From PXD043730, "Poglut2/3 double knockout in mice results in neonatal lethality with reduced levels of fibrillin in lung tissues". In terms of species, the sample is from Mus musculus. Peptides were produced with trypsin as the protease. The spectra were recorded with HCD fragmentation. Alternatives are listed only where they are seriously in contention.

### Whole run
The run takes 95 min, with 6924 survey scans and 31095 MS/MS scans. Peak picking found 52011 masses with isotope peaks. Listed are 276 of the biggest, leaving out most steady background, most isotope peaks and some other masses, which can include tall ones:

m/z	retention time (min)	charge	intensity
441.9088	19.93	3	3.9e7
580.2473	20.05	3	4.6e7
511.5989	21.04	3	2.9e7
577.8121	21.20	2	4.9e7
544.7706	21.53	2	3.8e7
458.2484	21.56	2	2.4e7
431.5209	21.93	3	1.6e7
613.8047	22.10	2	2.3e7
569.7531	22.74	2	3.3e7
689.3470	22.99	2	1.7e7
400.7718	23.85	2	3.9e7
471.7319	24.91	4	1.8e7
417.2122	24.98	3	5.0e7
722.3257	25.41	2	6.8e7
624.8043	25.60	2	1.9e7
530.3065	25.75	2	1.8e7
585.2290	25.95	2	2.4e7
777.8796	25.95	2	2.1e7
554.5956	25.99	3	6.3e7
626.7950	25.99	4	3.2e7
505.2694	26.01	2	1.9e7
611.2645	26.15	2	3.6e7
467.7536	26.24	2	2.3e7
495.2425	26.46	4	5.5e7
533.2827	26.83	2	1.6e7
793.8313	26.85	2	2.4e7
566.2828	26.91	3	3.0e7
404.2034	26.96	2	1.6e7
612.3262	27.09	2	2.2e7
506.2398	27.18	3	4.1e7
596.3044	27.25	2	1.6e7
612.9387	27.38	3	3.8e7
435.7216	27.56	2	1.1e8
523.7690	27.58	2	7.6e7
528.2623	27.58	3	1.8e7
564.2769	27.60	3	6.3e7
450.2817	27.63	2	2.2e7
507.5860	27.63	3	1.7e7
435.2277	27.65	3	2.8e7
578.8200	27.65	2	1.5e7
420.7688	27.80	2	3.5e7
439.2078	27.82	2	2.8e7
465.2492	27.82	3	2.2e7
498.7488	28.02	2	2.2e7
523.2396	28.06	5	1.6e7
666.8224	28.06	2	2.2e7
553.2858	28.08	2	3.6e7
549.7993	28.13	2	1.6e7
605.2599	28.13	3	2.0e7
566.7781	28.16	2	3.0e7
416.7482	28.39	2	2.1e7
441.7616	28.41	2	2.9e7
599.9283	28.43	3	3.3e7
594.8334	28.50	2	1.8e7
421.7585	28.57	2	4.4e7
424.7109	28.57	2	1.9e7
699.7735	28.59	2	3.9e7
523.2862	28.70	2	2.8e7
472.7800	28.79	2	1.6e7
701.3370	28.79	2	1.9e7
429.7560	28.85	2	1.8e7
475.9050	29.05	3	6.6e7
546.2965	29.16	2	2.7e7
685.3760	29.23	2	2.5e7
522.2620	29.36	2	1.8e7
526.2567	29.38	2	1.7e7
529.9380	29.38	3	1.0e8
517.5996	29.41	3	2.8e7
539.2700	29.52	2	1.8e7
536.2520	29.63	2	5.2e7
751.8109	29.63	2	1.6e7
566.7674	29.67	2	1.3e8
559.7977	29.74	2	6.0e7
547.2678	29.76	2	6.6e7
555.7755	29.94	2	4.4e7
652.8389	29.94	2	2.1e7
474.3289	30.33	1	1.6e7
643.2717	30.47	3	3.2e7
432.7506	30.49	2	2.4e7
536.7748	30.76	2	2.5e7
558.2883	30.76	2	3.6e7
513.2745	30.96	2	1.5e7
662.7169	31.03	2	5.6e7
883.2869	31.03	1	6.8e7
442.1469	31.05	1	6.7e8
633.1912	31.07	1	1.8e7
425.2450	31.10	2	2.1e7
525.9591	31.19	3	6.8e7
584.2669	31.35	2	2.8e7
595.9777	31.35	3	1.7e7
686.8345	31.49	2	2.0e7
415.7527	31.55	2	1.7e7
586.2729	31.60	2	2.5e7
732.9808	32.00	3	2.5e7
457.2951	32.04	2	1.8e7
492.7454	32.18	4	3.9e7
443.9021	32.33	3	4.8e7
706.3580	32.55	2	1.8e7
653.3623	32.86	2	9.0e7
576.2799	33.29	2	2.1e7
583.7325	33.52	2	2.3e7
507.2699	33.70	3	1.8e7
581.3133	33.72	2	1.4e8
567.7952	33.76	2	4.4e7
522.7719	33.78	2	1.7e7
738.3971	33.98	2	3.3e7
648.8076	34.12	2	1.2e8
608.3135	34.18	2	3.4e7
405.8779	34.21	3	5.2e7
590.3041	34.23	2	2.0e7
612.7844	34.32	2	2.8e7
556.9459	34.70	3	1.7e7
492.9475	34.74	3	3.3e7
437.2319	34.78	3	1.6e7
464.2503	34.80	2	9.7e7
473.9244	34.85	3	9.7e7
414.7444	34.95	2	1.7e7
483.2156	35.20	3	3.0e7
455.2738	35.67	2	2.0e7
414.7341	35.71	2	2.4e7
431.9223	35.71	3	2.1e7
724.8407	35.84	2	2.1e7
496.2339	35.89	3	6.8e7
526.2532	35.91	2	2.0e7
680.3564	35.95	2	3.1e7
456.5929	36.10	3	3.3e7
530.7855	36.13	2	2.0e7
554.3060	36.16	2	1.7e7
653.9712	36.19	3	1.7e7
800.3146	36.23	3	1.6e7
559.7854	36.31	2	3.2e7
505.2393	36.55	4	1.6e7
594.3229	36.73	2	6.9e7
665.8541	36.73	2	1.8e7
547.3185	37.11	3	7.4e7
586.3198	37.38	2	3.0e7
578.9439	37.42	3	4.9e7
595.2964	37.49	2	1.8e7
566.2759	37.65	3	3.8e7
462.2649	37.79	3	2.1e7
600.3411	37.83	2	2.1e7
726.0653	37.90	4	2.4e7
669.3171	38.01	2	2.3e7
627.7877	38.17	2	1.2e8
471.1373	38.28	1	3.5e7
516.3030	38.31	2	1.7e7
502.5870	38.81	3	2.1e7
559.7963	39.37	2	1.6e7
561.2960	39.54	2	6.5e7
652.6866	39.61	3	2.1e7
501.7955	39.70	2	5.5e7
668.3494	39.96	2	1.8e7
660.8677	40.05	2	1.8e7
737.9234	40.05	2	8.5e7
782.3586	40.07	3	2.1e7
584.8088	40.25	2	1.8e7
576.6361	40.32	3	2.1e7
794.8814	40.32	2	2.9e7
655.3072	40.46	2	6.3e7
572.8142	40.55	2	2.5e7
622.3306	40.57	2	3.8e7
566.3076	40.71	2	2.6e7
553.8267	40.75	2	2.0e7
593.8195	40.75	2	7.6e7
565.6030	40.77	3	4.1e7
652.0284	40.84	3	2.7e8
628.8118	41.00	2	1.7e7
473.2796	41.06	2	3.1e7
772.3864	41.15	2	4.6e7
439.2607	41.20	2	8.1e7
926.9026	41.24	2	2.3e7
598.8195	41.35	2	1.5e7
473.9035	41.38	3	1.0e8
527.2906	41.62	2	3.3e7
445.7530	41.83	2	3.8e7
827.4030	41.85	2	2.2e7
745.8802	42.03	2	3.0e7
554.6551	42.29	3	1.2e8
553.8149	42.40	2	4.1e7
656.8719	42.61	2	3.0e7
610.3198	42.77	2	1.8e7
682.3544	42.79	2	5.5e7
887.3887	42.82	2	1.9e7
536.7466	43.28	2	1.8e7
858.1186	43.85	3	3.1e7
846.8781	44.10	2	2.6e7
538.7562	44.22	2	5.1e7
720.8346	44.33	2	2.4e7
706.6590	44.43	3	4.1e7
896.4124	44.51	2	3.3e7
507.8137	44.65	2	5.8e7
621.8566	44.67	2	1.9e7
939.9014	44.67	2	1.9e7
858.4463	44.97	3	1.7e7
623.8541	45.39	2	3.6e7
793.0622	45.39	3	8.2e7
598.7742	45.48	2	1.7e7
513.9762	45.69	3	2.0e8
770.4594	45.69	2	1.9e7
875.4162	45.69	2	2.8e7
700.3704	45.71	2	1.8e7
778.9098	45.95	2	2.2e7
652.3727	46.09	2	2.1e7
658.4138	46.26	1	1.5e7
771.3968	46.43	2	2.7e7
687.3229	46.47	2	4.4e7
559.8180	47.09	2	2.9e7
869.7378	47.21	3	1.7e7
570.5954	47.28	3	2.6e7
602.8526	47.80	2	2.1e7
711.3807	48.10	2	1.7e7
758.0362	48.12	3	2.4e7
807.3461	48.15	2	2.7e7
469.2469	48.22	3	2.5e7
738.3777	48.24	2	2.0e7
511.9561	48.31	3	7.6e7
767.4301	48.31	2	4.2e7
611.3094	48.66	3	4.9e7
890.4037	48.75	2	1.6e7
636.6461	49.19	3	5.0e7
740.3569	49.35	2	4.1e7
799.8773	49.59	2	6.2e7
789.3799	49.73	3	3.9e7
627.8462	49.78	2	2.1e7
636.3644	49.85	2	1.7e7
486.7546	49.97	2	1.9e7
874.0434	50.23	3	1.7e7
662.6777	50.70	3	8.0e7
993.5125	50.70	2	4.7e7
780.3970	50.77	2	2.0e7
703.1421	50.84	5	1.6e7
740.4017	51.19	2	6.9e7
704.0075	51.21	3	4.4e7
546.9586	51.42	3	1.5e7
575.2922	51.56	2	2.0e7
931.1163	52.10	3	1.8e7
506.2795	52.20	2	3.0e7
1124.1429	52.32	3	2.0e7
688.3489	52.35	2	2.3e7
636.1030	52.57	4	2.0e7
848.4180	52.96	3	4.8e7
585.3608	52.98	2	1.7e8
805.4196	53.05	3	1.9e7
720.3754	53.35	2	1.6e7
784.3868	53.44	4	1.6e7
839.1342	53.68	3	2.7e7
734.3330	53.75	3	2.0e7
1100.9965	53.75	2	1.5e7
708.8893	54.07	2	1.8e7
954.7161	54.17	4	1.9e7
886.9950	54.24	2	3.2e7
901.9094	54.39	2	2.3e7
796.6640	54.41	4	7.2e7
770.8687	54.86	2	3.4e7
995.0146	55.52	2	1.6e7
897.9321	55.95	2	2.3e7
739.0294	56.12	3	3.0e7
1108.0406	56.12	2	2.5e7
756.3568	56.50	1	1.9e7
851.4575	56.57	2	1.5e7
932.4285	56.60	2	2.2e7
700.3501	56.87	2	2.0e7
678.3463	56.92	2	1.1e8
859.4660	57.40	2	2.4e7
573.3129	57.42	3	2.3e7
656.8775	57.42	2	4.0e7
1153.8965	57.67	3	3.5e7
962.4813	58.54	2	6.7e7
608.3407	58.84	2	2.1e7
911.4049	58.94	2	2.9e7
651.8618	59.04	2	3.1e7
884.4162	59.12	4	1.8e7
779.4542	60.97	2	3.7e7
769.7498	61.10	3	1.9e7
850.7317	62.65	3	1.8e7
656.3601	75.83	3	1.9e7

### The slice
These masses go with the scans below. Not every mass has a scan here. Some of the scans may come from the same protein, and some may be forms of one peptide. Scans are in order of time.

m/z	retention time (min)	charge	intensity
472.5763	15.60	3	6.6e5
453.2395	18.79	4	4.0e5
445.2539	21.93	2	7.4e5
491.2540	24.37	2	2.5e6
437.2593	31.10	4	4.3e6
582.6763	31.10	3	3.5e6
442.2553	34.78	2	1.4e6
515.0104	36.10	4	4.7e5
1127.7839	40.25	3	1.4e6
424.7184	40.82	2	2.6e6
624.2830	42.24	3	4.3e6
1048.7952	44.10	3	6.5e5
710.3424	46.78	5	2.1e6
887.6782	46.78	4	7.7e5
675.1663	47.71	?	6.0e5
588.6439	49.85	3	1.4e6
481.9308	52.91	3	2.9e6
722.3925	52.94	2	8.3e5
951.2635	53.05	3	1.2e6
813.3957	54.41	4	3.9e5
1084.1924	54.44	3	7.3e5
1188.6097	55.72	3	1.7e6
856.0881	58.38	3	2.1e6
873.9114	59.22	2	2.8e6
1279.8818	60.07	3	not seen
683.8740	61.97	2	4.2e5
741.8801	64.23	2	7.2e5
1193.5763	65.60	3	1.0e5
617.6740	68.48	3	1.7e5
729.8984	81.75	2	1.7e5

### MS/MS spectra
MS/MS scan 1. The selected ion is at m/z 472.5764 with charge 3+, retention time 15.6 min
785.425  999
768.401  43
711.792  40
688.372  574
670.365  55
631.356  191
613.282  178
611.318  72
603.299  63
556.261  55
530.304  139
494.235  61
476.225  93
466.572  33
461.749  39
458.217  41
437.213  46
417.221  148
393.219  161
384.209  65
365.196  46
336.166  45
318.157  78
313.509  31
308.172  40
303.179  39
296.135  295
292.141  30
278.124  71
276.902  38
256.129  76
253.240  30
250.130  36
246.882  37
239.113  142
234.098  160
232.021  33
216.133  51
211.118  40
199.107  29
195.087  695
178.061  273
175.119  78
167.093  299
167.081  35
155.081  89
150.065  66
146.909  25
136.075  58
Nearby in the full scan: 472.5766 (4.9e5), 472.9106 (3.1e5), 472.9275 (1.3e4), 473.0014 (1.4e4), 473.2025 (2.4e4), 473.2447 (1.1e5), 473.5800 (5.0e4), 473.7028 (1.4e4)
Ranking:
* GHTPTHPGTLNQR (confident, 99%)
Annotated peaks: 155.08: internal PG, 167.09: a2+, 175.12: y1+, 195.09: b2+, 199.11: internal TP, 211.12: internal HT-CO, 239.11: internal HT, 256.13: internal PGT, 278.12: b3-H2O+, 292.14: internal HPG, 296.14: b3+, 303.18: y2+, 318.16: internal HTP-H2O, 336.17: internal HTP, 384.21: y7-H2O++, 393.22: y7++, 417.22: y3+, 437.21: internal HTPT, 461.75: y8++, 466.57: precursor-H2O+++, 476.23: b5-H2O+, 494.24: b5+, 530.30: y4+, 611.32: y11++, 613.28: b6-H2O+, 631.36: y5+, 670.37: y6-H2O+, 688.37: y6+, 768.40: y7-NH3+, 785.43: y7+

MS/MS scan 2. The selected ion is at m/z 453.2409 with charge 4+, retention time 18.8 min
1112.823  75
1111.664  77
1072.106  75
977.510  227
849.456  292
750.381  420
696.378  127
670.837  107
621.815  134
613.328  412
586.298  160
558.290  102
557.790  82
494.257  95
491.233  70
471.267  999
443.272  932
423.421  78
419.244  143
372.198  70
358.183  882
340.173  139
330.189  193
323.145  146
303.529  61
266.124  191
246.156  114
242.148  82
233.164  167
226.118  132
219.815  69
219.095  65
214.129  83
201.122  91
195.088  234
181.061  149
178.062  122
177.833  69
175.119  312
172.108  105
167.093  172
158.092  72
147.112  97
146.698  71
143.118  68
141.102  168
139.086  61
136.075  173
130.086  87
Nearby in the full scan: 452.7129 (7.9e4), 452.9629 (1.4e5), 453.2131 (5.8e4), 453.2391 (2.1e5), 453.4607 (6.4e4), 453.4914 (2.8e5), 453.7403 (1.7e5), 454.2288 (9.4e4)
Ranking:
* RGGSLPAGHQVHGHMLR (confident, 99%)
Annotated peaks: 158.09: y1-NH3+, 167.09: internal GH-CO, 175.12: y1+, 195.09: internal GH, 201.12: internal SL, 214.13: b2+, 226.12: internal PAG, 266.12: internal HQ, 323.15: internal GHQ, 330.19: a4+, 340.17: b4-H2O+, 358.18: b4+, 372.20: y9+++, 419.24: y3+, 443.27: a5+, 471.27: b5+, 491.23: internal PAGHQ, 557.79: y9++, 558.29: y9++ iso1, 586.30: y10++, 613.33: y5+, 621.82: y11++, 696.38: b8+, 750.38: y6+, 849.46: y7+, 977.51: y8+

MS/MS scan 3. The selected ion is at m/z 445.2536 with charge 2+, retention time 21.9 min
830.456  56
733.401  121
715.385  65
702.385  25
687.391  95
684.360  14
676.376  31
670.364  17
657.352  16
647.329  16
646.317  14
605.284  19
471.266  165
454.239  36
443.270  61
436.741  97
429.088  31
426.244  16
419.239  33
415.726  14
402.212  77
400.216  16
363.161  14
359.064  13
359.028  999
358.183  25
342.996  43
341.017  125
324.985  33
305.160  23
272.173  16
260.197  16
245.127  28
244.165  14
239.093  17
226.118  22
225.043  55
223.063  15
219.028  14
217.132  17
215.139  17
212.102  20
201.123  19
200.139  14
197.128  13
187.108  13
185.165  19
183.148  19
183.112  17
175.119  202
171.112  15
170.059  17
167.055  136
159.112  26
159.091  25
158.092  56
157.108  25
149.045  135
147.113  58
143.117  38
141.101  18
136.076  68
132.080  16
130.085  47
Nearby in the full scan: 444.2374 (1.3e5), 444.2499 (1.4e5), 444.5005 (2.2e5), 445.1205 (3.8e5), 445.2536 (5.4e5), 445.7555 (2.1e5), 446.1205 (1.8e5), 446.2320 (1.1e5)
Ranking:
* RGGSLPFR (confident, 99%)
Annotated peaks: 157.11: y1-H2O+, 158.09: y1-NH3+, 175.12: y1+, 305.16: y2-NH3+, 358.18: b4+, 402.21: y3-NH3+, 419.24: y3+, 436.74: precursor-NH3++, 443.27: a5+, 454.24: b5-NH3+, 471.27: b5+, 676.38: y6+, 687.39: a7+, 715.39: b7+, 733.40: y7+

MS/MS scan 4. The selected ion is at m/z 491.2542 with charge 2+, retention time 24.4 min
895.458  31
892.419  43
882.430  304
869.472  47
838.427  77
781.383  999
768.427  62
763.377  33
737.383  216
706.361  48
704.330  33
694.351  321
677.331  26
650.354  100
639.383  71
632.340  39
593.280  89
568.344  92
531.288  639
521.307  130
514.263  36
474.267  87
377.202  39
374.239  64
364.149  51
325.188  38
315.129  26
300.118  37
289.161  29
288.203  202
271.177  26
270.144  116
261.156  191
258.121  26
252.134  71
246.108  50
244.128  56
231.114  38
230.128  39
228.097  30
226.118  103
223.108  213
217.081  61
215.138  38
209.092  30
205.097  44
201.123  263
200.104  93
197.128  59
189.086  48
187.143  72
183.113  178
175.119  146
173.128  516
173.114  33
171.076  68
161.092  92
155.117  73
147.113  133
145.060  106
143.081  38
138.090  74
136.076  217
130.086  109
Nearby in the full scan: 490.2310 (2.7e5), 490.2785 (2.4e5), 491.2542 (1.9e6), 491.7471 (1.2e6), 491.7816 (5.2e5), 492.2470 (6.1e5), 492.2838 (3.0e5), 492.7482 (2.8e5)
Ranking:
* VTSYGGELR (confident, 99%)
Annotated peaks: 136.08: immonium Y, 161.09: internal TS-CO, 171.08: internal TS-H2O, 173.13: a2+, 175.12: y1+, 183.11: b2-H2O+, 189.09: internal TS, 201.12: b2+, 270.14: b3-H2O+, 271.18: y2-NH3+, 288.20: y2+, 474.27: y4+, 514.26: y5-NH3+, 531.29: y5+, 677.33: y6-NH3+, 694.35: y6+, 763.38: y7-H2O+, 781.38: y7+, 882.43: y8+
Probably mixed in: SGTSEFLNK/2 at m/z 491.74, with 145.06: b2+, 147.11: y1+, 246.11: b3+, 261.16: y2+, 374.24: y3+, 521.31: y4+, 650.35: y5+, 737.38: y6+, 838.43: y7+

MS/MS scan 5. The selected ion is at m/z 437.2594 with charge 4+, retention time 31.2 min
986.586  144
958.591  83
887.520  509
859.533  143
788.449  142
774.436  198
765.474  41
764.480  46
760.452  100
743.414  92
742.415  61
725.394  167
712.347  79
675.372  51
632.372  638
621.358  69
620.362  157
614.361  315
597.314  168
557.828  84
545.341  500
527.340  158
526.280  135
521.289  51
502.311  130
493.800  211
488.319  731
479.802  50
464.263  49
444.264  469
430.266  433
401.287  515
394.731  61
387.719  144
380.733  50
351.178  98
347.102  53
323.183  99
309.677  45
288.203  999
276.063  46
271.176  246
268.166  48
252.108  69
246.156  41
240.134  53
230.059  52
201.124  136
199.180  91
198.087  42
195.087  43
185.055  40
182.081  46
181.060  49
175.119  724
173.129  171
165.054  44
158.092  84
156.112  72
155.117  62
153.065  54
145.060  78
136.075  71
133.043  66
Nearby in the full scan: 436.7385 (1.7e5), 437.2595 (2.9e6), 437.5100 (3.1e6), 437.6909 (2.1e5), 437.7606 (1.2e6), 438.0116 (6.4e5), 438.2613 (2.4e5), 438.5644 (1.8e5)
Ranking:
* VGGHLRPGIVQSGSIIR (confident, 99%)
Annotated peaks: 145.06: internal SG, 158.09: y1-NH3+, 173.13: internal SI-CO, 175.12: y1+, 195.09: internal GH, 201.12: internal SI, 252.11: internal GGH, 268.17: internal PGI, 271.18: y2-NH3+, 288.20: y2+, 323.18: a4+, 351.18: b4+, 387.72: b8++, 401.29: y3+, 444.26: b9++, 464.26: b5+, 488.32: y4+, 493.80: b10++, 545.34: y5+, 557.83: b11++, 614.36: y6-H2O+, 620.36: b6+, 632.37: y6+, 742.42: y7-H2O+, 774.44: b8+, 887.52: b9+, 958.59: a10+, 986.59: b10+

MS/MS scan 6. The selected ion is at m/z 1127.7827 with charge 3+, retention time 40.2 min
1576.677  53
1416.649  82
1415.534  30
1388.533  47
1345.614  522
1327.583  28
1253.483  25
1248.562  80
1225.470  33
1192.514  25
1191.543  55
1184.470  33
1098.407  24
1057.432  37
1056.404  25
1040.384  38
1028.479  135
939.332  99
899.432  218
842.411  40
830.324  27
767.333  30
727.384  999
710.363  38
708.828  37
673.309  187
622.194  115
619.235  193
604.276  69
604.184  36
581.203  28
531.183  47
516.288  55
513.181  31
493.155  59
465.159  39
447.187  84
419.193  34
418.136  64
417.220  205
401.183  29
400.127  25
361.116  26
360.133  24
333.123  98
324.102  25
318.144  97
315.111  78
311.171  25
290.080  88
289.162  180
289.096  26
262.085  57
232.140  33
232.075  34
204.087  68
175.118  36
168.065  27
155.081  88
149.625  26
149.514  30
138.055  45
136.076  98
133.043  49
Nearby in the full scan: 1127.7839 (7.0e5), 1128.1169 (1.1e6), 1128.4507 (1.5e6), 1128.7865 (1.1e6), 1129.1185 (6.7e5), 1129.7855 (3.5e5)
Ranking:
* C[+57.0215]TAC[+57.0215]EPGYTGQYC[+57.0215]EQC[+57.0215]APGYEGDPNVQGGR (confident, 99%)
Annotated peaks: 133.04: a1+, 136.08: immonium Y, 155.08: internal PG, 175.12: y1+, 232.08: internal AC[+57.0215], 232.14: y2+, 262.09: b2+, 289.10: internal QC[+57.0215], 289.16: y3+, 290.08: internal C[+57.0215]E, 311.17: internal PNV, 315.11: b3-H2O+, 318.14: internal PGY, 324.10: internal YC[+57.0215], 333.12: b3+, 360.13: internal QC[+57.0215]A, 361.12: internal AC[+57.0215]E, 400.13: internal C[+57.0215]EQ-H2O, 417.22: y4+, 418.14: internal C[+57.0215]EQ, 419.19: internal PGYT, 447.19: internal EPGY, 465.16: a4+, 493.16: b4+, 516.29: y5+, 581.20: internal QYC[+57.0215]E, 604.18: b5-H2O+, 604.28: internal PGYTGQ, 619.24: internal PGYEGD, 622.19: b5+, 673.31: y13++, 708.83: y14++, 710.36: y7-NH3+, 727.38: y7+, 842.41: y8+, 899.43: y9+, 939.33: b8+, 1028.48: y10+, 1040.38: b9+, 1191.54: y11+, 1225.47: b11+, 1248.56: y12+, 1345.61: y13+, 1388.53: b12+, 1416.65: y14+, 1576.68: y15+

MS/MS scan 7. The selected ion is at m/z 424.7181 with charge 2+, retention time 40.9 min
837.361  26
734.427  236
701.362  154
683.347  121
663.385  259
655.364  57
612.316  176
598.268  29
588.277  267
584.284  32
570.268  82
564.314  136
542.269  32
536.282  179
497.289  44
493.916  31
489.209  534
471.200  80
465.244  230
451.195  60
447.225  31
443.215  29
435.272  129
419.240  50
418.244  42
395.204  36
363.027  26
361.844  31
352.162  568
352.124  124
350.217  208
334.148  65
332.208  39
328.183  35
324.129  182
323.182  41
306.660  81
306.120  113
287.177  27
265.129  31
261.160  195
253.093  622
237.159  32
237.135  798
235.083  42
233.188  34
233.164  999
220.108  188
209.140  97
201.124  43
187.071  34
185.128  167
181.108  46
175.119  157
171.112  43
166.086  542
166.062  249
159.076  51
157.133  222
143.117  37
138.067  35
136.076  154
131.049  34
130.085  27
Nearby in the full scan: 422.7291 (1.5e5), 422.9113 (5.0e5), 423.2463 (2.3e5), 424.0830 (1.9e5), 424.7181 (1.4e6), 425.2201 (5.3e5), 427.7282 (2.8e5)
Ranking:
* FLVHDAF (confident, 99%)
Annotated peaks: 166.09: y1+, 233.16: a2+, 261.16: b2+, 306.66: b5++, 324.13: internal HDA, 350.22: internal LVH, 352.16: internal VHD, 465.24: internal LVHD, 471.20: y4-H2O+, 489.21: y4+, 497.29: b4+, 570.27: y5-H2O+, 588.28: y5+, 612.32: b5+, 683.35: b6+, 701.36: y6+

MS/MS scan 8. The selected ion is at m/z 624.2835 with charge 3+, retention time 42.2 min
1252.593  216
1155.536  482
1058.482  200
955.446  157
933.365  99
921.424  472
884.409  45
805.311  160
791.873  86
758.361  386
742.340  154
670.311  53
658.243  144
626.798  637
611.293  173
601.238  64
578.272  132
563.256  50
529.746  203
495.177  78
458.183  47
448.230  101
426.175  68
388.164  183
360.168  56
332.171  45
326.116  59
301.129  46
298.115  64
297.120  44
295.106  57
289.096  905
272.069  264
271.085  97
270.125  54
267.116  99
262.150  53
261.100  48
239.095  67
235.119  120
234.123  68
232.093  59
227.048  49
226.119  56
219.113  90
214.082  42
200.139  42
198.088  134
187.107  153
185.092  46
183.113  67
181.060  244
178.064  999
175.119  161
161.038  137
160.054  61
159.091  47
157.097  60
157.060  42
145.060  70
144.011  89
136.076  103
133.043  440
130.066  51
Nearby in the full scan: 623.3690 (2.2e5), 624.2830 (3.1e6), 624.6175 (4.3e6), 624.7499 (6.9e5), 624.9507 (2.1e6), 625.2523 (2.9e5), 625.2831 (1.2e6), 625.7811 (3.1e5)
Ranking:
* C[+57.0215]QVSGSPPHYFYWSR (confident, 99%)
Annotated peaks: 133.04: a1+, 136.08: immonium Y, 145.06: internal SG, 157.10: internal SP-CO, 159.09: immonium W, 175.12: y1+, 185.09: internal SP, 187.11: internal VS, 214.08: internal SGS-H2O, 232.09: internal SGS, 235.12: internal PH, 261.10: a2+, 262.15: y2+, 271.09: b2-H2O+, 272.07: b2-NH3+, 289.10: b2+, 301.13: internal HY, 332.17: internal PPH, 360.17: a3+, 388.16: b3+, 448.23: y3+, 529.75: y7++, 578.27: y8++, 601.24: b6-H2O+, 611.29: y4+, 626.80: y9++, 670.31: y10++, 742.34: y12++, 758.36: y5+, 791.87: y13++, 921.42: y6+, 1058.48: y7+, 1155.54: y8+, 1252.59: y9+

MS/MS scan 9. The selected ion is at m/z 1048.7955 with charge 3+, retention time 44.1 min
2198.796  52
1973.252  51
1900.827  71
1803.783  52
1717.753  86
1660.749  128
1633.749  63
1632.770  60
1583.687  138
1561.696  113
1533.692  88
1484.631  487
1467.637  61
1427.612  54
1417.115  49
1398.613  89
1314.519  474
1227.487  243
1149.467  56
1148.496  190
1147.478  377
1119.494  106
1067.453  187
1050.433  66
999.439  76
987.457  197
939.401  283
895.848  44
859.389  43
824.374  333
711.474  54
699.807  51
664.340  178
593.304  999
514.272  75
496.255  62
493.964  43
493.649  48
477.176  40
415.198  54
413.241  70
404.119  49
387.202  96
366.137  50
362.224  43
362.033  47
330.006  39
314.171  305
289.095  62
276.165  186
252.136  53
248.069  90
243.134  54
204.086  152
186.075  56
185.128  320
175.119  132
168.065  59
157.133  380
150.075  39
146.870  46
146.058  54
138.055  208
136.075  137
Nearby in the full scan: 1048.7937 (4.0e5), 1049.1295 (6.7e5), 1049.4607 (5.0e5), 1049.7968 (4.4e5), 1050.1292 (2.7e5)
Ranking:
* ALEVEEC[+57.0215]RC[+57.0215]PPGYVGLSC[+57.0215]QDC[+57.0215]APGYTR (confident, 99%)
Annotated peaks: 136.08: immonium Y, 157.13: a2+, 175.12: y1+, 185.13: b2+, 243.13: internal LE, 248.07: internal SC[+57.0215], 252.14: internal PPG, 276.17: y2+, 289.10: internal C[+57.0215]Q, 314.17: b3+, 413.24: b4+, 415.20: internal PPGY, 496.26: y4+, 593.30: y5+, 664.34: y6+, 699.81: b12++, 824.37: y7+, 859.39: b15++, 939.40: y8+, 987.46: b8+, 999.44: y18++, 1050.43: y9-NH3+, 1067.45: y9+, 1119.49: a9+, 1147.48: b9+, 1148.50: y20-H2O++, 1227.49: y10+, 1314.52: y11+, 1398.61: b12+, 1427.61: y12+, 1484.63: y13+, 1561.70: b13+, 1583.69: y14+, 1660.75: b14+, 1717.75: b15+, 1803.78: y16+, 1900.83: y17+

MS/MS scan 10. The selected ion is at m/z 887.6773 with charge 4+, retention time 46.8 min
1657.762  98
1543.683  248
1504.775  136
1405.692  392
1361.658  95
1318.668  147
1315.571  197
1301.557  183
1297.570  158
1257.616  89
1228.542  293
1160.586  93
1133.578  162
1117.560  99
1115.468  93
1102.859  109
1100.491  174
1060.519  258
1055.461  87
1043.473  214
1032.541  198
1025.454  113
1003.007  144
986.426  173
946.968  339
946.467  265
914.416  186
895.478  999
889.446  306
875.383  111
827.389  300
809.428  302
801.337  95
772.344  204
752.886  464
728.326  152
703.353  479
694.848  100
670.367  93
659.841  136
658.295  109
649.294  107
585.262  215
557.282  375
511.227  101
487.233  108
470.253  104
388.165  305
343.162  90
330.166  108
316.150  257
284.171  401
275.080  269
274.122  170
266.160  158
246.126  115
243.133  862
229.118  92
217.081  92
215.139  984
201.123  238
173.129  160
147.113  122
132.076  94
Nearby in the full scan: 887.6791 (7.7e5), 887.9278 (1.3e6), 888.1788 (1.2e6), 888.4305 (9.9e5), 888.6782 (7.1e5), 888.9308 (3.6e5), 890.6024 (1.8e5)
Ranking:
* IESSSSHVSEGQSLDLNC[+57.0215]LVSGQTHPQISWHK (confident, 99%)
Annotated peaks: 147.11: y1+, 173.13: internal SL-CO, 201.12: internal SL, 215.14: a2+, 217.08: internal ES, 229.12: internal LD, 243.13: b2+, 246.13: internal C[+57.0215]L-CO, 266.16: y2-H2O+, 274.12: internal C[+57.0215]L, 275.08: internal NC[+57.0215], 284.17: y2+, 316.15: internal VSE, 330.17: b3+, 343.16: internal DLN, 388.17: internal LNC[+57.0215], 470.25: y3+, 487.23: internal NC[+57.0215]LV, 557.28: y4+, 649.29: b13-H2O++, 658.30: b13++, 659.84: y11++, 670.37: y5+, 694.85: y12-NH3++, 703.35: y12++, 728.33: b7+, 752.89: y13++, 772.34: b15++, 809.43: y14++, 827.39: b8+, 889.45: y15++, 895.48: y7+, 914.42: b9+, 946.47: y16++, 946.97: y16++ iso1, 1003.01: y17++, 1025.45: b10-H2O+, 1032.54: y8+, 1043.47: b10+, 1060.52: y18++, 1100.49: b11+, 1133.58: y9+, 1160.59: y20++, 1228.54: b12+, 1297.57: b13-H2O+, 1315.57: b13+, 1318.67: y11+, 1405.69: y12+, 1504.78: y13+, 1543.68: b15+

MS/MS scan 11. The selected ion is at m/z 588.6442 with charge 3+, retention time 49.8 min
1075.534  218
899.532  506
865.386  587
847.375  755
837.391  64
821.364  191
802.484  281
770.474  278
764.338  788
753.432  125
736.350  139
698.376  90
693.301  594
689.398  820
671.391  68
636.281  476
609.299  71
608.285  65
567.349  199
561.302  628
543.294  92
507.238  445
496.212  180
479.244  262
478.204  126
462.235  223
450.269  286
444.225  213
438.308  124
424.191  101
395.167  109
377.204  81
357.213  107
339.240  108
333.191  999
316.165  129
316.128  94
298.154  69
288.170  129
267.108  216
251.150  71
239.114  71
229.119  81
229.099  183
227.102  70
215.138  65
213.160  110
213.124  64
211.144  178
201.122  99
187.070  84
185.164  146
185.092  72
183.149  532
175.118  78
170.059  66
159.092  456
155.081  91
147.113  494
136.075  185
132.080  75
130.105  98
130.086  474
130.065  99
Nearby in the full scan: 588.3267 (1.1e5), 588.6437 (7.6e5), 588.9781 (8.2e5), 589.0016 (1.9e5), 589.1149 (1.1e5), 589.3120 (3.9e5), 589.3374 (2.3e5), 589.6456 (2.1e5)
Ranking:
* C[+39.9949]LIHEGATPIKVEWK (leaning, 70%)
Annotated peaks: 130.09: y1-NH3+, 147.11: y1+, 159.09: immonium W, 183.15: internal PI-CO, 187.07: internal EG, 201.12: internal VE-CO, 211.14: internal PI, 229.10: a2+, 229.12: internal VE, 239.11: internal HE-CO, 251.15: internal IH, 267.11: internal HE, 316.13: internal EW, 316.17: y2-NH3+, 333.19: y2+, 339.24: internal PIK, 357.21: internal KVE, 395.17: internal HEGA, 424.19: b8-H2O++, 438.31: internal PIKV, 444.23: y3-H2O+, 450.27: y7++, 462.24: y3+, 479.24: a4+, 507.24: b4+, 543.29: y4-H2O+, 561.30: y4+, 567.35: internal PIKVE, 608.29: a5+, 636.28: b5+, 671.39: y5-H2O+, 689.40: y5+, 693.30: b6+, 753.43: internal PIKVEW, 764.34: b7+, 802.48: y6+, 837.39: a8+, 847.38: b8-H2O+, 865.39: b8+, 899.53: y7+

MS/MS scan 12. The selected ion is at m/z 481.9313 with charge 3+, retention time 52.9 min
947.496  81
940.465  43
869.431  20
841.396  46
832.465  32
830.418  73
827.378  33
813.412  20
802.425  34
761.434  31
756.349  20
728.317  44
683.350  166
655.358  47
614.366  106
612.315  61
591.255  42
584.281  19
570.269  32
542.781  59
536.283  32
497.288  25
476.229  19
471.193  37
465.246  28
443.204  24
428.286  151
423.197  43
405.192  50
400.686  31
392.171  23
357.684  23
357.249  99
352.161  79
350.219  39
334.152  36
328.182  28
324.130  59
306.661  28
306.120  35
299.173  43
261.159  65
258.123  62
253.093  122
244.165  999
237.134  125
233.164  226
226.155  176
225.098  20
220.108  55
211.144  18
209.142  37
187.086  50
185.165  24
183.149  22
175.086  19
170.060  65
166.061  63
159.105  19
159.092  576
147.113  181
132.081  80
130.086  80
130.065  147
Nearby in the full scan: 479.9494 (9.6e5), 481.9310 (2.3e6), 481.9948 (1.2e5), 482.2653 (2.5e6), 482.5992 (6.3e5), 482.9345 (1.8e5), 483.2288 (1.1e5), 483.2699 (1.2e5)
Compared with scan 7, this peptide measures about 595.35 Da heavier. The peaks in common include that scan's b2+, b4+, b5+, b5++ and b6+. Moved by the same mass: that scan's y1+ to 761.43 (y6+ here).
Ranking:
* FLVHDAFWALPK (confident, 99%)
Annotated peaks: 130.09: y1-NH3+, 147.11: y1+, 159.09: immonium W, 183.15: internal LP-CO, 211.14: internal LP, 225.10: internal HD-CO, 226.16: y2-H2O+, 233.16: a2+, 237.13: internal VH, 244.17: y2+, 253.09: internal HD, 258.12: internal WA, 261.16: b2+, 299.17: y5-NH3++, 306.66: b5++, 324.13: internal HDA, 334.15: internal FW, 350.22: internal LVH, 352.16: internal VHD, 357.25: y3+, 405.19: internal AFW, 423.20: internal VHDA, 428.29: y4+, 465.25: y8-H2O++, 476.23: internal AFWA, 497.29: b4+, 542.78: y9++, 612.32: b5+, 614.37: y5+, 655.36: a6+, 683.35: b6+, 761.43: y6+, 802.43: a7+, 830.42: b7+, 832.47: y7+, 947.50: y8+

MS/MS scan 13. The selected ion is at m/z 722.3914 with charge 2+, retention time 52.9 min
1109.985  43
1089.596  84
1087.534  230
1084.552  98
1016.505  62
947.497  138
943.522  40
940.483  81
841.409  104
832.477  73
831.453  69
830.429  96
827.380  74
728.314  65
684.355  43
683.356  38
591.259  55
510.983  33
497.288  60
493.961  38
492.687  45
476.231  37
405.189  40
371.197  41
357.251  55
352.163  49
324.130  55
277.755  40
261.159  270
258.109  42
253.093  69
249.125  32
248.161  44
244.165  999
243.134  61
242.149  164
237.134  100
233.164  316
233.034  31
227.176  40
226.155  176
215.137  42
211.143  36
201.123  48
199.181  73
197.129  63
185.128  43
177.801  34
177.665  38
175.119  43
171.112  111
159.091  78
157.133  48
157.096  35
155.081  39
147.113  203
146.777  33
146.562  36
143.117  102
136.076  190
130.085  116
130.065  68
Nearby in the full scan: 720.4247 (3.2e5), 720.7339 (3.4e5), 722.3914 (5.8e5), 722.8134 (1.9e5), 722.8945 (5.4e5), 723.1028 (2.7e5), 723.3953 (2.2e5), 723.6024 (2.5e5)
Same neutral mass as scan 12, in a different charge state and at about the same time. Recurring here: scan 12's b4+, b6+, b7+, y1+, y2+, y3+, y7+ and y8+.
Ranking:
* FLVHDAFWALPK (confident, 99%)
Annotated peaks: 130.09: y1-NH3+, 147.11: y1+, 157.13: internal AL-CO, 159.09: immonium W, 185.13: internal AL, 211.14: internal LP, 226.16: y2-H2O+, 233.16: a2+, 237.13: internal VH, 244.17: y2+, 253.09: internal HD, 261.16: b2+, 324.13: internal HDA, 352.16: internal VHD, 357.25: y3+, 405.19: internal AFW, 476.23: internal AFWA, 497.29: b4+, 683.36: b6+, 830.43: b7+, 832.48: y7+, 947.50: y8+, 1016.51: b8+, 1084.55: y9+, 1087.53: b9+

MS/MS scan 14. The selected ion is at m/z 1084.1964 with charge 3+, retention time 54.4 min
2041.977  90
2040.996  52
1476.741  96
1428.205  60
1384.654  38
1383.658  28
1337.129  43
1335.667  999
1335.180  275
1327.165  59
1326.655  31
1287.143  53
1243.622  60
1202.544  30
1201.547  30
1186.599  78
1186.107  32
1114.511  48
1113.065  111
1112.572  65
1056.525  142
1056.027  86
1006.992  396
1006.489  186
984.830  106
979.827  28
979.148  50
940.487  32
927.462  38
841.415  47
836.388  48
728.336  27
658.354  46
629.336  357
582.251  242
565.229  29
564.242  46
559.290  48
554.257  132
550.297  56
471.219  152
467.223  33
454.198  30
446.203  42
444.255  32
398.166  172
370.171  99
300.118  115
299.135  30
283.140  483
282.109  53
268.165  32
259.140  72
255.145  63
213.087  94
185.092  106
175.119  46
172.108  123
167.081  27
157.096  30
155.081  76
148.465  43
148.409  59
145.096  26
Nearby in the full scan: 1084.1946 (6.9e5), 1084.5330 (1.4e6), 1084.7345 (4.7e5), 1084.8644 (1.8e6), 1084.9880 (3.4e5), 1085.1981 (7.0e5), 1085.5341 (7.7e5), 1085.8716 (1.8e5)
Ranking:
* DPSPGQPSNFIVPFQEQAWQRPDGQPATR (fairly confident, 90%)
Annotated peaks: 175.12: y1+, 185.09: a2+, 213.09: b2+, 259.14: y2-NH3+, 282.11: b3-H2O+, 283.14: internal PGQ, 299.14: internal PSN, 300.12: b3+, 370.17: internal SPGQ, 398.17: internal PDGQ, 444.26: y4+, 446.20: internal PSNF, 454.20: b5+, 467.22: internal PSPGQ, 554.26: a6+, 559.29: internal PSNFI, 564.24: b6-H2O+, 565.23: b6-NH3+, 582.25: b6+, 629.34: y6+, 658.35: internal PSNFIV, 841.42: y8+, 1006.49: y17++, 1006.99: y17++ iso1, 1056.03: y18++, 1056.53: y18++ iso1, 1112.57: y19++, 1113.07: y19++ iso1, 1186.11: y20++, 1186.60: y20++ iso1, 1326.66: y23-NH3++, 1327.17: y23-NH3++ iso1

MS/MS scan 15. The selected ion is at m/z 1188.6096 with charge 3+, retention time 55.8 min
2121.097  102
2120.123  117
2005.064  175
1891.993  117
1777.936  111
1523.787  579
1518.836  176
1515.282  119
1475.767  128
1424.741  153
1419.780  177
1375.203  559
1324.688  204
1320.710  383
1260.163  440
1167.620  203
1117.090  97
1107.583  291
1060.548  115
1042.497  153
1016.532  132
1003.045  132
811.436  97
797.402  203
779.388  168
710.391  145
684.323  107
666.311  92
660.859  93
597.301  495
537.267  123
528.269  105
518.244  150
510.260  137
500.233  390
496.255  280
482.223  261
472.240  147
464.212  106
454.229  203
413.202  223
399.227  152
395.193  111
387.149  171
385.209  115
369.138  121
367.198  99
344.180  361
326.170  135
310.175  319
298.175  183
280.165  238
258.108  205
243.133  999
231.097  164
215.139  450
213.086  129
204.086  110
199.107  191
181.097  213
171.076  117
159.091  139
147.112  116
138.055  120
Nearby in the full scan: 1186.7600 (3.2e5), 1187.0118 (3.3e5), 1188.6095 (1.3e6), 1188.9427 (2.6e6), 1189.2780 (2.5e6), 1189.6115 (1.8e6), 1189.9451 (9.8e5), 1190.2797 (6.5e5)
Ranking:
* IETSSPTVTEGQTLDLNC[+57.0215]VVVGRPQATITWYK (confident, 99%)
Annotated peaks: 147.11: y1+, 159.09: immonium W, 181.10: internal PT-H2O, 199.11: internal PT, 213.09: internal ET-H2O, 215.14: a2+, 231.10: internal ET, 243.13: b2+, 280.17: internal PTV-H2O, 298.18: internal PTV, 310.18: y2+, 326.17: b3-H2O+, 344.18: b3+, 385.21: internal SPTV, 413.20: b4-H2O+, 496.26: y3+, 500.23: b5-H2O+, 518.24: b5+, 528.27: internal PTVTE, 597.30: y4+, 660.86: y11++, 710.39: y5+, 797.40: b8-H2O+, 811.44: y6+, 1003.05: y17++, 1060.55: y18++, 1107.58: y9+, 1117.09: y19++, 1167.62: y20++, 1260.16: y22++, 1320.71: y11+, 1324.69: y23++, 1375.20: y24++, 1419.78: y12+, 1424.74: y25++, 1475.77: b28-NH3++, 1515.28: y27-NH3++, 1518.84: y13+, 1523.79: y27++, 1777.94: y15+, 1891.99: y16+, 2005.06: y17+, 2120.12: y18+

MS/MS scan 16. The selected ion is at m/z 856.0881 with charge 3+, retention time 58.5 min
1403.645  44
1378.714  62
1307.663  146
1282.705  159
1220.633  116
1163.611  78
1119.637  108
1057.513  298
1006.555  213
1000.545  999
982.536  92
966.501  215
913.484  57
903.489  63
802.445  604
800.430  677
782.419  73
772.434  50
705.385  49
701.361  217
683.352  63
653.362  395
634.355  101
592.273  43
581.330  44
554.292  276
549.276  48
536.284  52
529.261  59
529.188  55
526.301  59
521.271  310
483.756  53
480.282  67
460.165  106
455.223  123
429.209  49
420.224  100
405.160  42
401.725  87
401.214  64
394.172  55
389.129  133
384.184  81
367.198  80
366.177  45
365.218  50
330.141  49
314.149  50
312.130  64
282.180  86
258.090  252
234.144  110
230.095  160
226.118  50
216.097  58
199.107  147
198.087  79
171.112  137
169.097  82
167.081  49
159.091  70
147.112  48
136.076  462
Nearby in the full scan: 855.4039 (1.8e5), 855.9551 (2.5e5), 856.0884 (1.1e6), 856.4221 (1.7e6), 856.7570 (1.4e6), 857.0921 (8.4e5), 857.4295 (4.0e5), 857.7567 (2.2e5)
Ranking:
* VPAGSAAVFPC[+57.0215]MASGYPTPAITWSK (confident, 98%)
Annotated peaks: 136.08: immonium Y, 147.11: y1+, 159.09: immonium W, 169.10: internal PA, 171.11: internal AV, 198.09: internal AGS-H2O, 199.11: internal PT, 216.10: internal AGS, 226.12: internal PAG, 230.10: internal PC[+57.0215]-CO, 234.14: y2+, 258.09: internal PC[+57.0215], 282.18: internal PAI, 367.20: internal PTPA, 384.18: internal PAGSA, 389.13: internal PC[+57.0215]M, 401.73: y7++, 405.16: internal FPC[+57.0215], 420.22: y3+, 455.22: internal PAGSAA, 460.17: internal PC[+57.0215]MA, 480.28: internal PTPAI, 521.27: y4+, 526.30: a7+, 536.28: b7-H2O+, 554.29: b7+, 581.33: internal PTPAIT, 634.36: y5+, 653.36: b8+, 705.39: y6+, 772.43: a9+, 782.42: b9-H2O+, 800.43: b9+, 802.45: y7+, 903.49: y8+, 982.54: y9-H2O+, 1000.55: y9+, 1057.51: b11+, 1163.61: y10+, 1220.63: y11+, 1307.66: y12+, 1403.65: b15+

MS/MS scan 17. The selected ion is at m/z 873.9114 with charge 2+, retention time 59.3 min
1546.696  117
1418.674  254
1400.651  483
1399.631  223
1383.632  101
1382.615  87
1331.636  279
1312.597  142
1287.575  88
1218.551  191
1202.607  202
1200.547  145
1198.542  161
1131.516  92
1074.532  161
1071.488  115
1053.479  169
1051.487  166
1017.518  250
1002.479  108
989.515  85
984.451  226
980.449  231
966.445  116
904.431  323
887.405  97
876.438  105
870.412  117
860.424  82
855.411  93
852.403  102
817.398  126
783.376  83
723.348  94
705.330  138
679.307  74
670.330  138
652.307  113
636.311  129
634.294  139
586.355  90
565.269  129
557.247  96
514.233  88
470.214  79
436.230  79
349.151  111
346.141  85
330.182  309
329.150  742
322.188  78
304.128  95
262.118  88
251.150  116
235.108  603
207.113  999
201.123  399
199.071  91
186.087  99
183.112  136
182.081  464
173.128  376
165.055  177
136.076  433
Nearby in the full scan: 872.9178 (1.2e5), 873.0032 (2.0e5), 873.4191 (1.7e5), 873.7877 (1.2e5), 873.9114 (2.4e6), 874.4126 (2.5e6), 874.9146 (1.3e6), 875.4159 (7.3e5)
Ranking:
* LSFSNFAHLGQESFY (confident, 99%)
Annotated peaks: 136.08: immonium Y, 173.13: a2+, 182.08: y1+, 183.11: b2-H2O+, 186.09: internal GQ, 201.12: b2+, 207.11: internal SF-CO, 235.11: internal SF, 251.15: internal HL, 262.12: internal NF, 322.19: internal AHL, 329.15: y2+, 330.18: b3-H2O+, 349.15: internal FSN, 436.23: internal HLGQ, 470.21: internal NFAH, 679.31: b6-NH3+, 783.38: b14++, 876.44: a8+, 887.41: b8-NH3+, 904.43: b8+, 980.45: y8+, 989.52: a9+, 1017.52: b9+, 1051.49: y9+, 1074.53: b10+, 1198.54: y10+, 1202.61: b11+, 1312.60: y11+, 1331.64: b12+, 1382.62: y12-NH3+, 1399.63: y12+, 1400.65: b13-H2O+, 1418.67: b13+, 1546.70: y13+

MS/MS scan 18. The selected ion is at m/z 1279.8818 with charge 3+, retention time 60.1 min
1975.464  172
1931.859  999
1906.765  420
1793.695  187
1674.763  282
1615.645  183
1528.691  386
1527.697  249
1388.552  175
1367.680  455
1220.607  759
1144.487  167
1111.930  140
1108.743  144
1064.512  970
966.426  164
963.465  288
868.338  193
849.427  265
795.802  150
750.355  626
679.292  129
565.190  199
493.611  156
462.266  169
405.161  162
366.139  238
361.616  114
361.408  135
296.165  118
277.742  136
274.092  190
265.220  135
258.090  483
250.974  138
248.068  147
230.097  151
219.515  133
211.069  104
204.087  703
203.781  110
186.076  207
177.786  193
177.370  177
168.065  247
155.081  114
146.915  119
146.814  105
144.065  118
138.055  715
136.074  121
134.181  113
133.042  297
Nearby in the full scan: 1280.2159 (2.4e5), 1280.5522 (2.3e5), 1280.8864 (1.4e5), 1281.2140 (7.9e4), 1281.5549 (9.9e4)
Ranking:
* GPC[+57.0215]PDGHFYLEDSASC[+57.0215]LPC[+57.0215]FC[+57.0215]FGVTNVC[+57.0215]QSSLR (fairly confident, 90%)
Annotated peaks: 133.04: immonium C(cam), 136.07: immonium Y, 155.08: b2+, 230.10: internal PC[+57.0215]-CO, 248.07: internal SC[+57.0215], 258.09: internal PC[+57.0215], 405.16: internal PC[+57.0215]F, 462.27: y4+, 565.19: internal PC[+57.0215]FC[+57.0215], 750.36: y6+, 849.43: y7+, 868.34: b8+, 963.47: y8+, 966.43: y16++, 1064.51: y9+, 1144.49: b10+, 1220.61: y11+, 1367.68: y12+, 1388.55: b12+, 1527.70: y13+, 1528.69: y13+ iso1, 1615.65: b15-H2O+, 1674.76: y14+, 1793.70: b16+, 1906.77: b17+, 1931.86: y16+

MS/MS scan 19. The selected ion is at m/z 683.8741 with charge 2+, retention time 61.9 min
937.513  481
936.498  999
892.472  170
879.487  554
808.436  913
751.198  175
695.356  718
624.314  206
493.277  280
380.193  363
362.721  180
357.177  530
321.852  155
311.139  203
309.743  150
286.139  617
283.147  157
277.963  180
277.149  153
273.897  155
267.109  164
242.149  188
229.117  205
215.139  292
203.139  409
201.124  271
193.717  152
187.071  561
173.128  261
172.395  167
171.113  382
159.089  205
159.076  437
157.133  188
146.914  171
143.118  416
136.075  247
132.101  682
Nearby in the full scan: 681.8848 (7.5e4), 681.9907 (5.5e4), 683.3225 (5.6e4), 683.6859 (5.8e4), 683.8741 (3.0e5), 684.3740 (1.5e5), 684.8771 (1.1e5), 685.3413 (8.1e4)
Ranking:
* EHLLMALAGIDAL (fairly confident, 95%)
Annotated peaks: 132.10: y1+, 143.12: internal GI-CO, 159.08: internal DA-CO, 171.11: internal GI, 187.07: internal DA, 201.12: internal ID-CO, 203.14: y2+, 229.12: internal ID, 242.15: internal LAG, 267.11: b2+, 286.14: internal GID, 357.18: internal AGID, 380.19: b3+, 493.28: b4+, 624.31: b5+, 695.36: b6+, 808.44: b7+, 879.49: b8+, 936.50: b9+

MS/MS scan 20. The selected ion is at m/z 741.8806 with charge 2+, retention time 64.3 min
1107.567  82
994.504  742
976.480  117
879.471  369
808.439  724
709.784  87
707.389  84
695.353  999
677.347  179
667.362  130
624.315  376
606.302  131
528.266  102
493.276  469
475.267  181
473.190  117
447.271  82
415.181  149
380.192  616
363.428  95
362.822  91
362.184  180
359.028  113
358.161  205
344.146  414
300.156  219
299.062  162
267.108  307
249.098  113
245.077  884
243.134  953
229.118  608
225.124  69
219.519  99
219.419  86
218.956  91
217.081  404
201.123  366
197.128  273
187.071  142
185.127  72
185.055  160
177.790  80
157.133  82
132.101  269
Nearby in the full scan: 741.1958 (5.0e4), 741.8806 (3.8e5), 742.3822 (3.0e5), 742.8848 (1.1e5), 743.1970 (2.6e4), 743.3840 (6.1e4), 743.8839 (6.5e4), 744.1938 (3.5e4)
Ranking:
* EHLLMALADLDEL (confident, 99%)
Annotated peaks: 132.10: y1+, 157.13: internal AL-CO, 185.13: internal AL, 187.07: internal AD, 201.12: internal DL-CO, 217.08: internal DE-CO, 229.12: internal DL, 243.13: y2-H2O+, 245.08: internal DE, 249.10: b2-H2O+, 267.11: b2+, 300.16: internal LAD, 344.15: internal DLD, 358.16: y3-H2O+, 362.18: b3-H2O+, 380.19: b3+, 415.18: internal ADLD, 473.19: internal DLDE, 475.27: b4-H2O+, 493.28: b4+, 606.30: b5-H2O+, 624.32: b5+, 667.36: a6+, 695.35: b6+, 808.44: b7+, 879.47: b8+, 976.48: b9-H2O+, 994.50: b9+

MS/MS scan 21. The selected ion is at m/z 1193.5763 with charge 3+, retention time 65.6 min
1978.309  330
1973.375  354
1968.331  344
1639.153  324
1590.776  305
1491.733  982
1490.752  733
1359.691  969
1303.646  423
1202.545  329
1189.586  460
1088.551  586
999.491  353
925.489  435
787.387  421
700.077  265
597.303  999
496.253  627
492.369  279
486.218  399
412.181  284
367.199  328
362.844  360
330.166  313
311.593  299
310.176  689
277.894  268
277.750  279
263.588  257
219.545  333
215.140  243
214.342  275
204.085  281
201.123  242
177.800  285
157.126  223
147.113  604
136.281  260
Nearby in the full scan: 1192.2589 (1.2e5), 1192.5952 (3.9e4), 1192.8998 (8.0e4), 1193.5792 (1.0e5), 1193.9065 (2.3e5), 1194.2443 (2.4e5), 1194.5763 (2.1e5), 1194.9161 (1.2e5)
Ranking:
* IESSSPSVTEGQTLDLNC[+57.0215]AVMGLTYTQVTWYK (fairly confident, 90%)
Annotated peaks: 147.11: y1+, 201.12: internal VT, 215.14: a2+, 310.18: y2+, 330.17: b3+, 486.22: b5-H2O+, 496.25: y3+, 597.30: y4+, 787.39: b8+, 925.49: y7+, 1088.55: y8+, 1189.59: y9+, 1202.55: b12+, 1359.69: y11+, 1490.75: y12+

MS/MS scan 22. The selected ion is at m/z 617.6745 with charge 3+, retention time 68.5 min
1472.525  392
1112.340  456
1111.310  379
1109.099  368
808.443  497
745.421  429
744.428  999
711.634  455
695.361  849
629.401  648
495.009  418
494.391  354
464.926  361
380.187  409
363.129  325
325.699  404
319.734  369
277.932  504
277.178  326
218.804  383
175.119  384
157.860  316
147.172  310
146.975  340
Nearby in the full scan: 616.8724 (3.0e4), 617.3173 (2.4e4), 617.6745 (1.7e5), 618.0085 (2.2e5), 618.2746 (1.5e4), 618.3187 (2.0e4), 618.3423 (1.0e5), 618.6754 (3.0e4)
Compared with scan 20, this peptide measures about 368.26 Da heavier. The peaks in common include that scan's b3+, b6+ and b7+.
Ranking:
* EHLLMALADLDELLVR (fairly confident, 90%)
Annotated peaks: 175.12: y1+, 380.19: b3+, 629.40: y5+, 695.36: b6+, 744.43: y6+, 808.44: b7+

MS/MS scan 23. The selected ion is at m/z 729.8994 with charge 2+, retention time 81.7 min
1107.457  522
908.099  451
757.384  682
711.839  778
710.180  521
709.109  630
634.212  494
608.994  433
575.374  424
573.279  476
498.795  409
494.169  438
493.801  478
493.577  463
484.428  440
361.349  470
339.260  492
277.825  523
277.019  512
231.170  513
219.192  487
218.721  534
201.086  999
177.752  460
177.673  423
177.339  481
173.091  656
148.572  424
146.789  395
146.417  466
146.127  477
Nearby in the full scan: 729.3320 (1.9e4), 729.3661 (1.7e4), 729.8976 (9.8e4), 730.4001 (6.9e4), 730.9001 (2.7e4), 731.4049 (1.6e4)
Ranking:
* AEMLQALASLEAVL (tentative, 55%)
Annotated peaks: 173.09: a2+, 201.09: b2+, 231.17: y2+, 573.28: b5+, 757.38: b7+

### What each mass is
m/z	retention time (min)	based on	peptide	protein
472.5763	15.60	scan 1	GHTPTHPGTLNQR	Hspg2
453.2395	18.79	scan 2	RGGSLPAGHQVHGHMLR	Hspg2
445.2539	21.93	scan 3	RGGSLPFR	a variant or close relative of Hspg2
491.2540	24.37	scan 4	VTSYGGELR	Hspg2
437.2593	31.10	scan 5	VGGHLRPGIVQSGSIIR	a variant or close relative of Hspg2
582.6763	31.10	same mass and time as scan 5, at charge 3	VGGHLRPGIVQSGSIIR	a variant or close relative of Hspg2
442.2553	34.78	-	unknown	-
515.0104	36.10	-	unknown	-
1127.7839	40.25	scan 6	C[+57.0215]TAC[+57.0215]EPGYTGQYC[+57.0215]EQC[+57.0215]APGYEGDPNVQGGR	Hspg2
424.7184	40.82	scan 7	FLVHDAF	Hspg2
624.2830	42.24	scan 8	C[+57.0215]QVSGSPPHYFYWSR	Hspg2
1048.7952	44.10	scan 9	ALEVEEC[+57.0215]RC[+57.0215]PPGYVGLSC[+57.0215]QDC[+57.0215]APGYTR	Hspg2
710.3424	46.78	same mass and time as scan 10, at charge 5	IESSSSHVSEGQSLDLNC[+57.0215]LVSGQTHPQISWHK	a variant or close relative of Hspg2
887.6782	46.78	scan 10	IESSSSHVSEGQSLDLNC[+57.0215]LVSGQTHPQISWHK	a variant or close relative of Hspg2
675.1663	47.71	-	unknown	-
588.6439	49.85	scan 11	C[+39.9949]LIHEGATPIKVEWK (uncertain)	a variant or close relative of Hspg2, if the peptide is right
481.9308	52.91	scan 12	FLVHDAFWALPK	Hspg2
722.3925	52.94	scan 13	FLVHDAFWALPK	Hspg2
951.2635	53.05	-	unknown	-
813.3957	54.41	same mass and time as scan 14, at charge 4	DPSPGQPSNFIVPFQEQAWQRPDGQPATR	Hspg2
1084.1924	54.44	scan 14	DPSPGQPSNFIVPFQEQAWQRPDGQPATR	Hspg2
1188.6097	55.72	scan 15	IETSSPTVTEGQTLDLNC[+57.0215]VVVGRPQATITWYK	a variant or close relative of Hspg2
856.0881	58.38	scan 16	VPAGSAAVFPC[+57.0215]MASGYPTPAITWSK	Hspg2
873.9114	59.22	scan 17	LSFSNFAHLGQESFY	Hspg2
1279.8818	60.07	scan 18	GPC[+57.0215]PDGHFYLEDSASC[+57.0215]LPC[+57.0215]FC[+57.0215]FGVTNVC[+57.0215]QSSLR	Hspg2
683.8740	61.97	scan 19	EHLLMALAGIDAL	Hspg2
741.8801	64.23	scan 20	EHLLMALADLDEL	Hspg2
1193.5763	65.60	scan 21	IESSSPSVTEGQTLDLNC[+57.0215]AVMGLTYTQVTWYK	a variant or close relative of Hspg2
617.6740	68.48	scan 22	EHLLMALADLDELLVR	Hspg2
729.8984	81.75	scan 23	AEMLQALASLEAVL (uncertain)	Hspg2, if the peptide is right

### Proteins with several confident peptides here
- Scans 1, 2, 3, 4, 5, 6, 7, 8, 9, 10, 12, 13, 14, 15, 16, 17, 18, 19, 20, 21 and 22: 20 peptides of Basement membrane-specific heparan sulfate proteoglycan core protein (Hspg2, Q05793) or of its close relatives. Scans 11 and 23 may belong here too.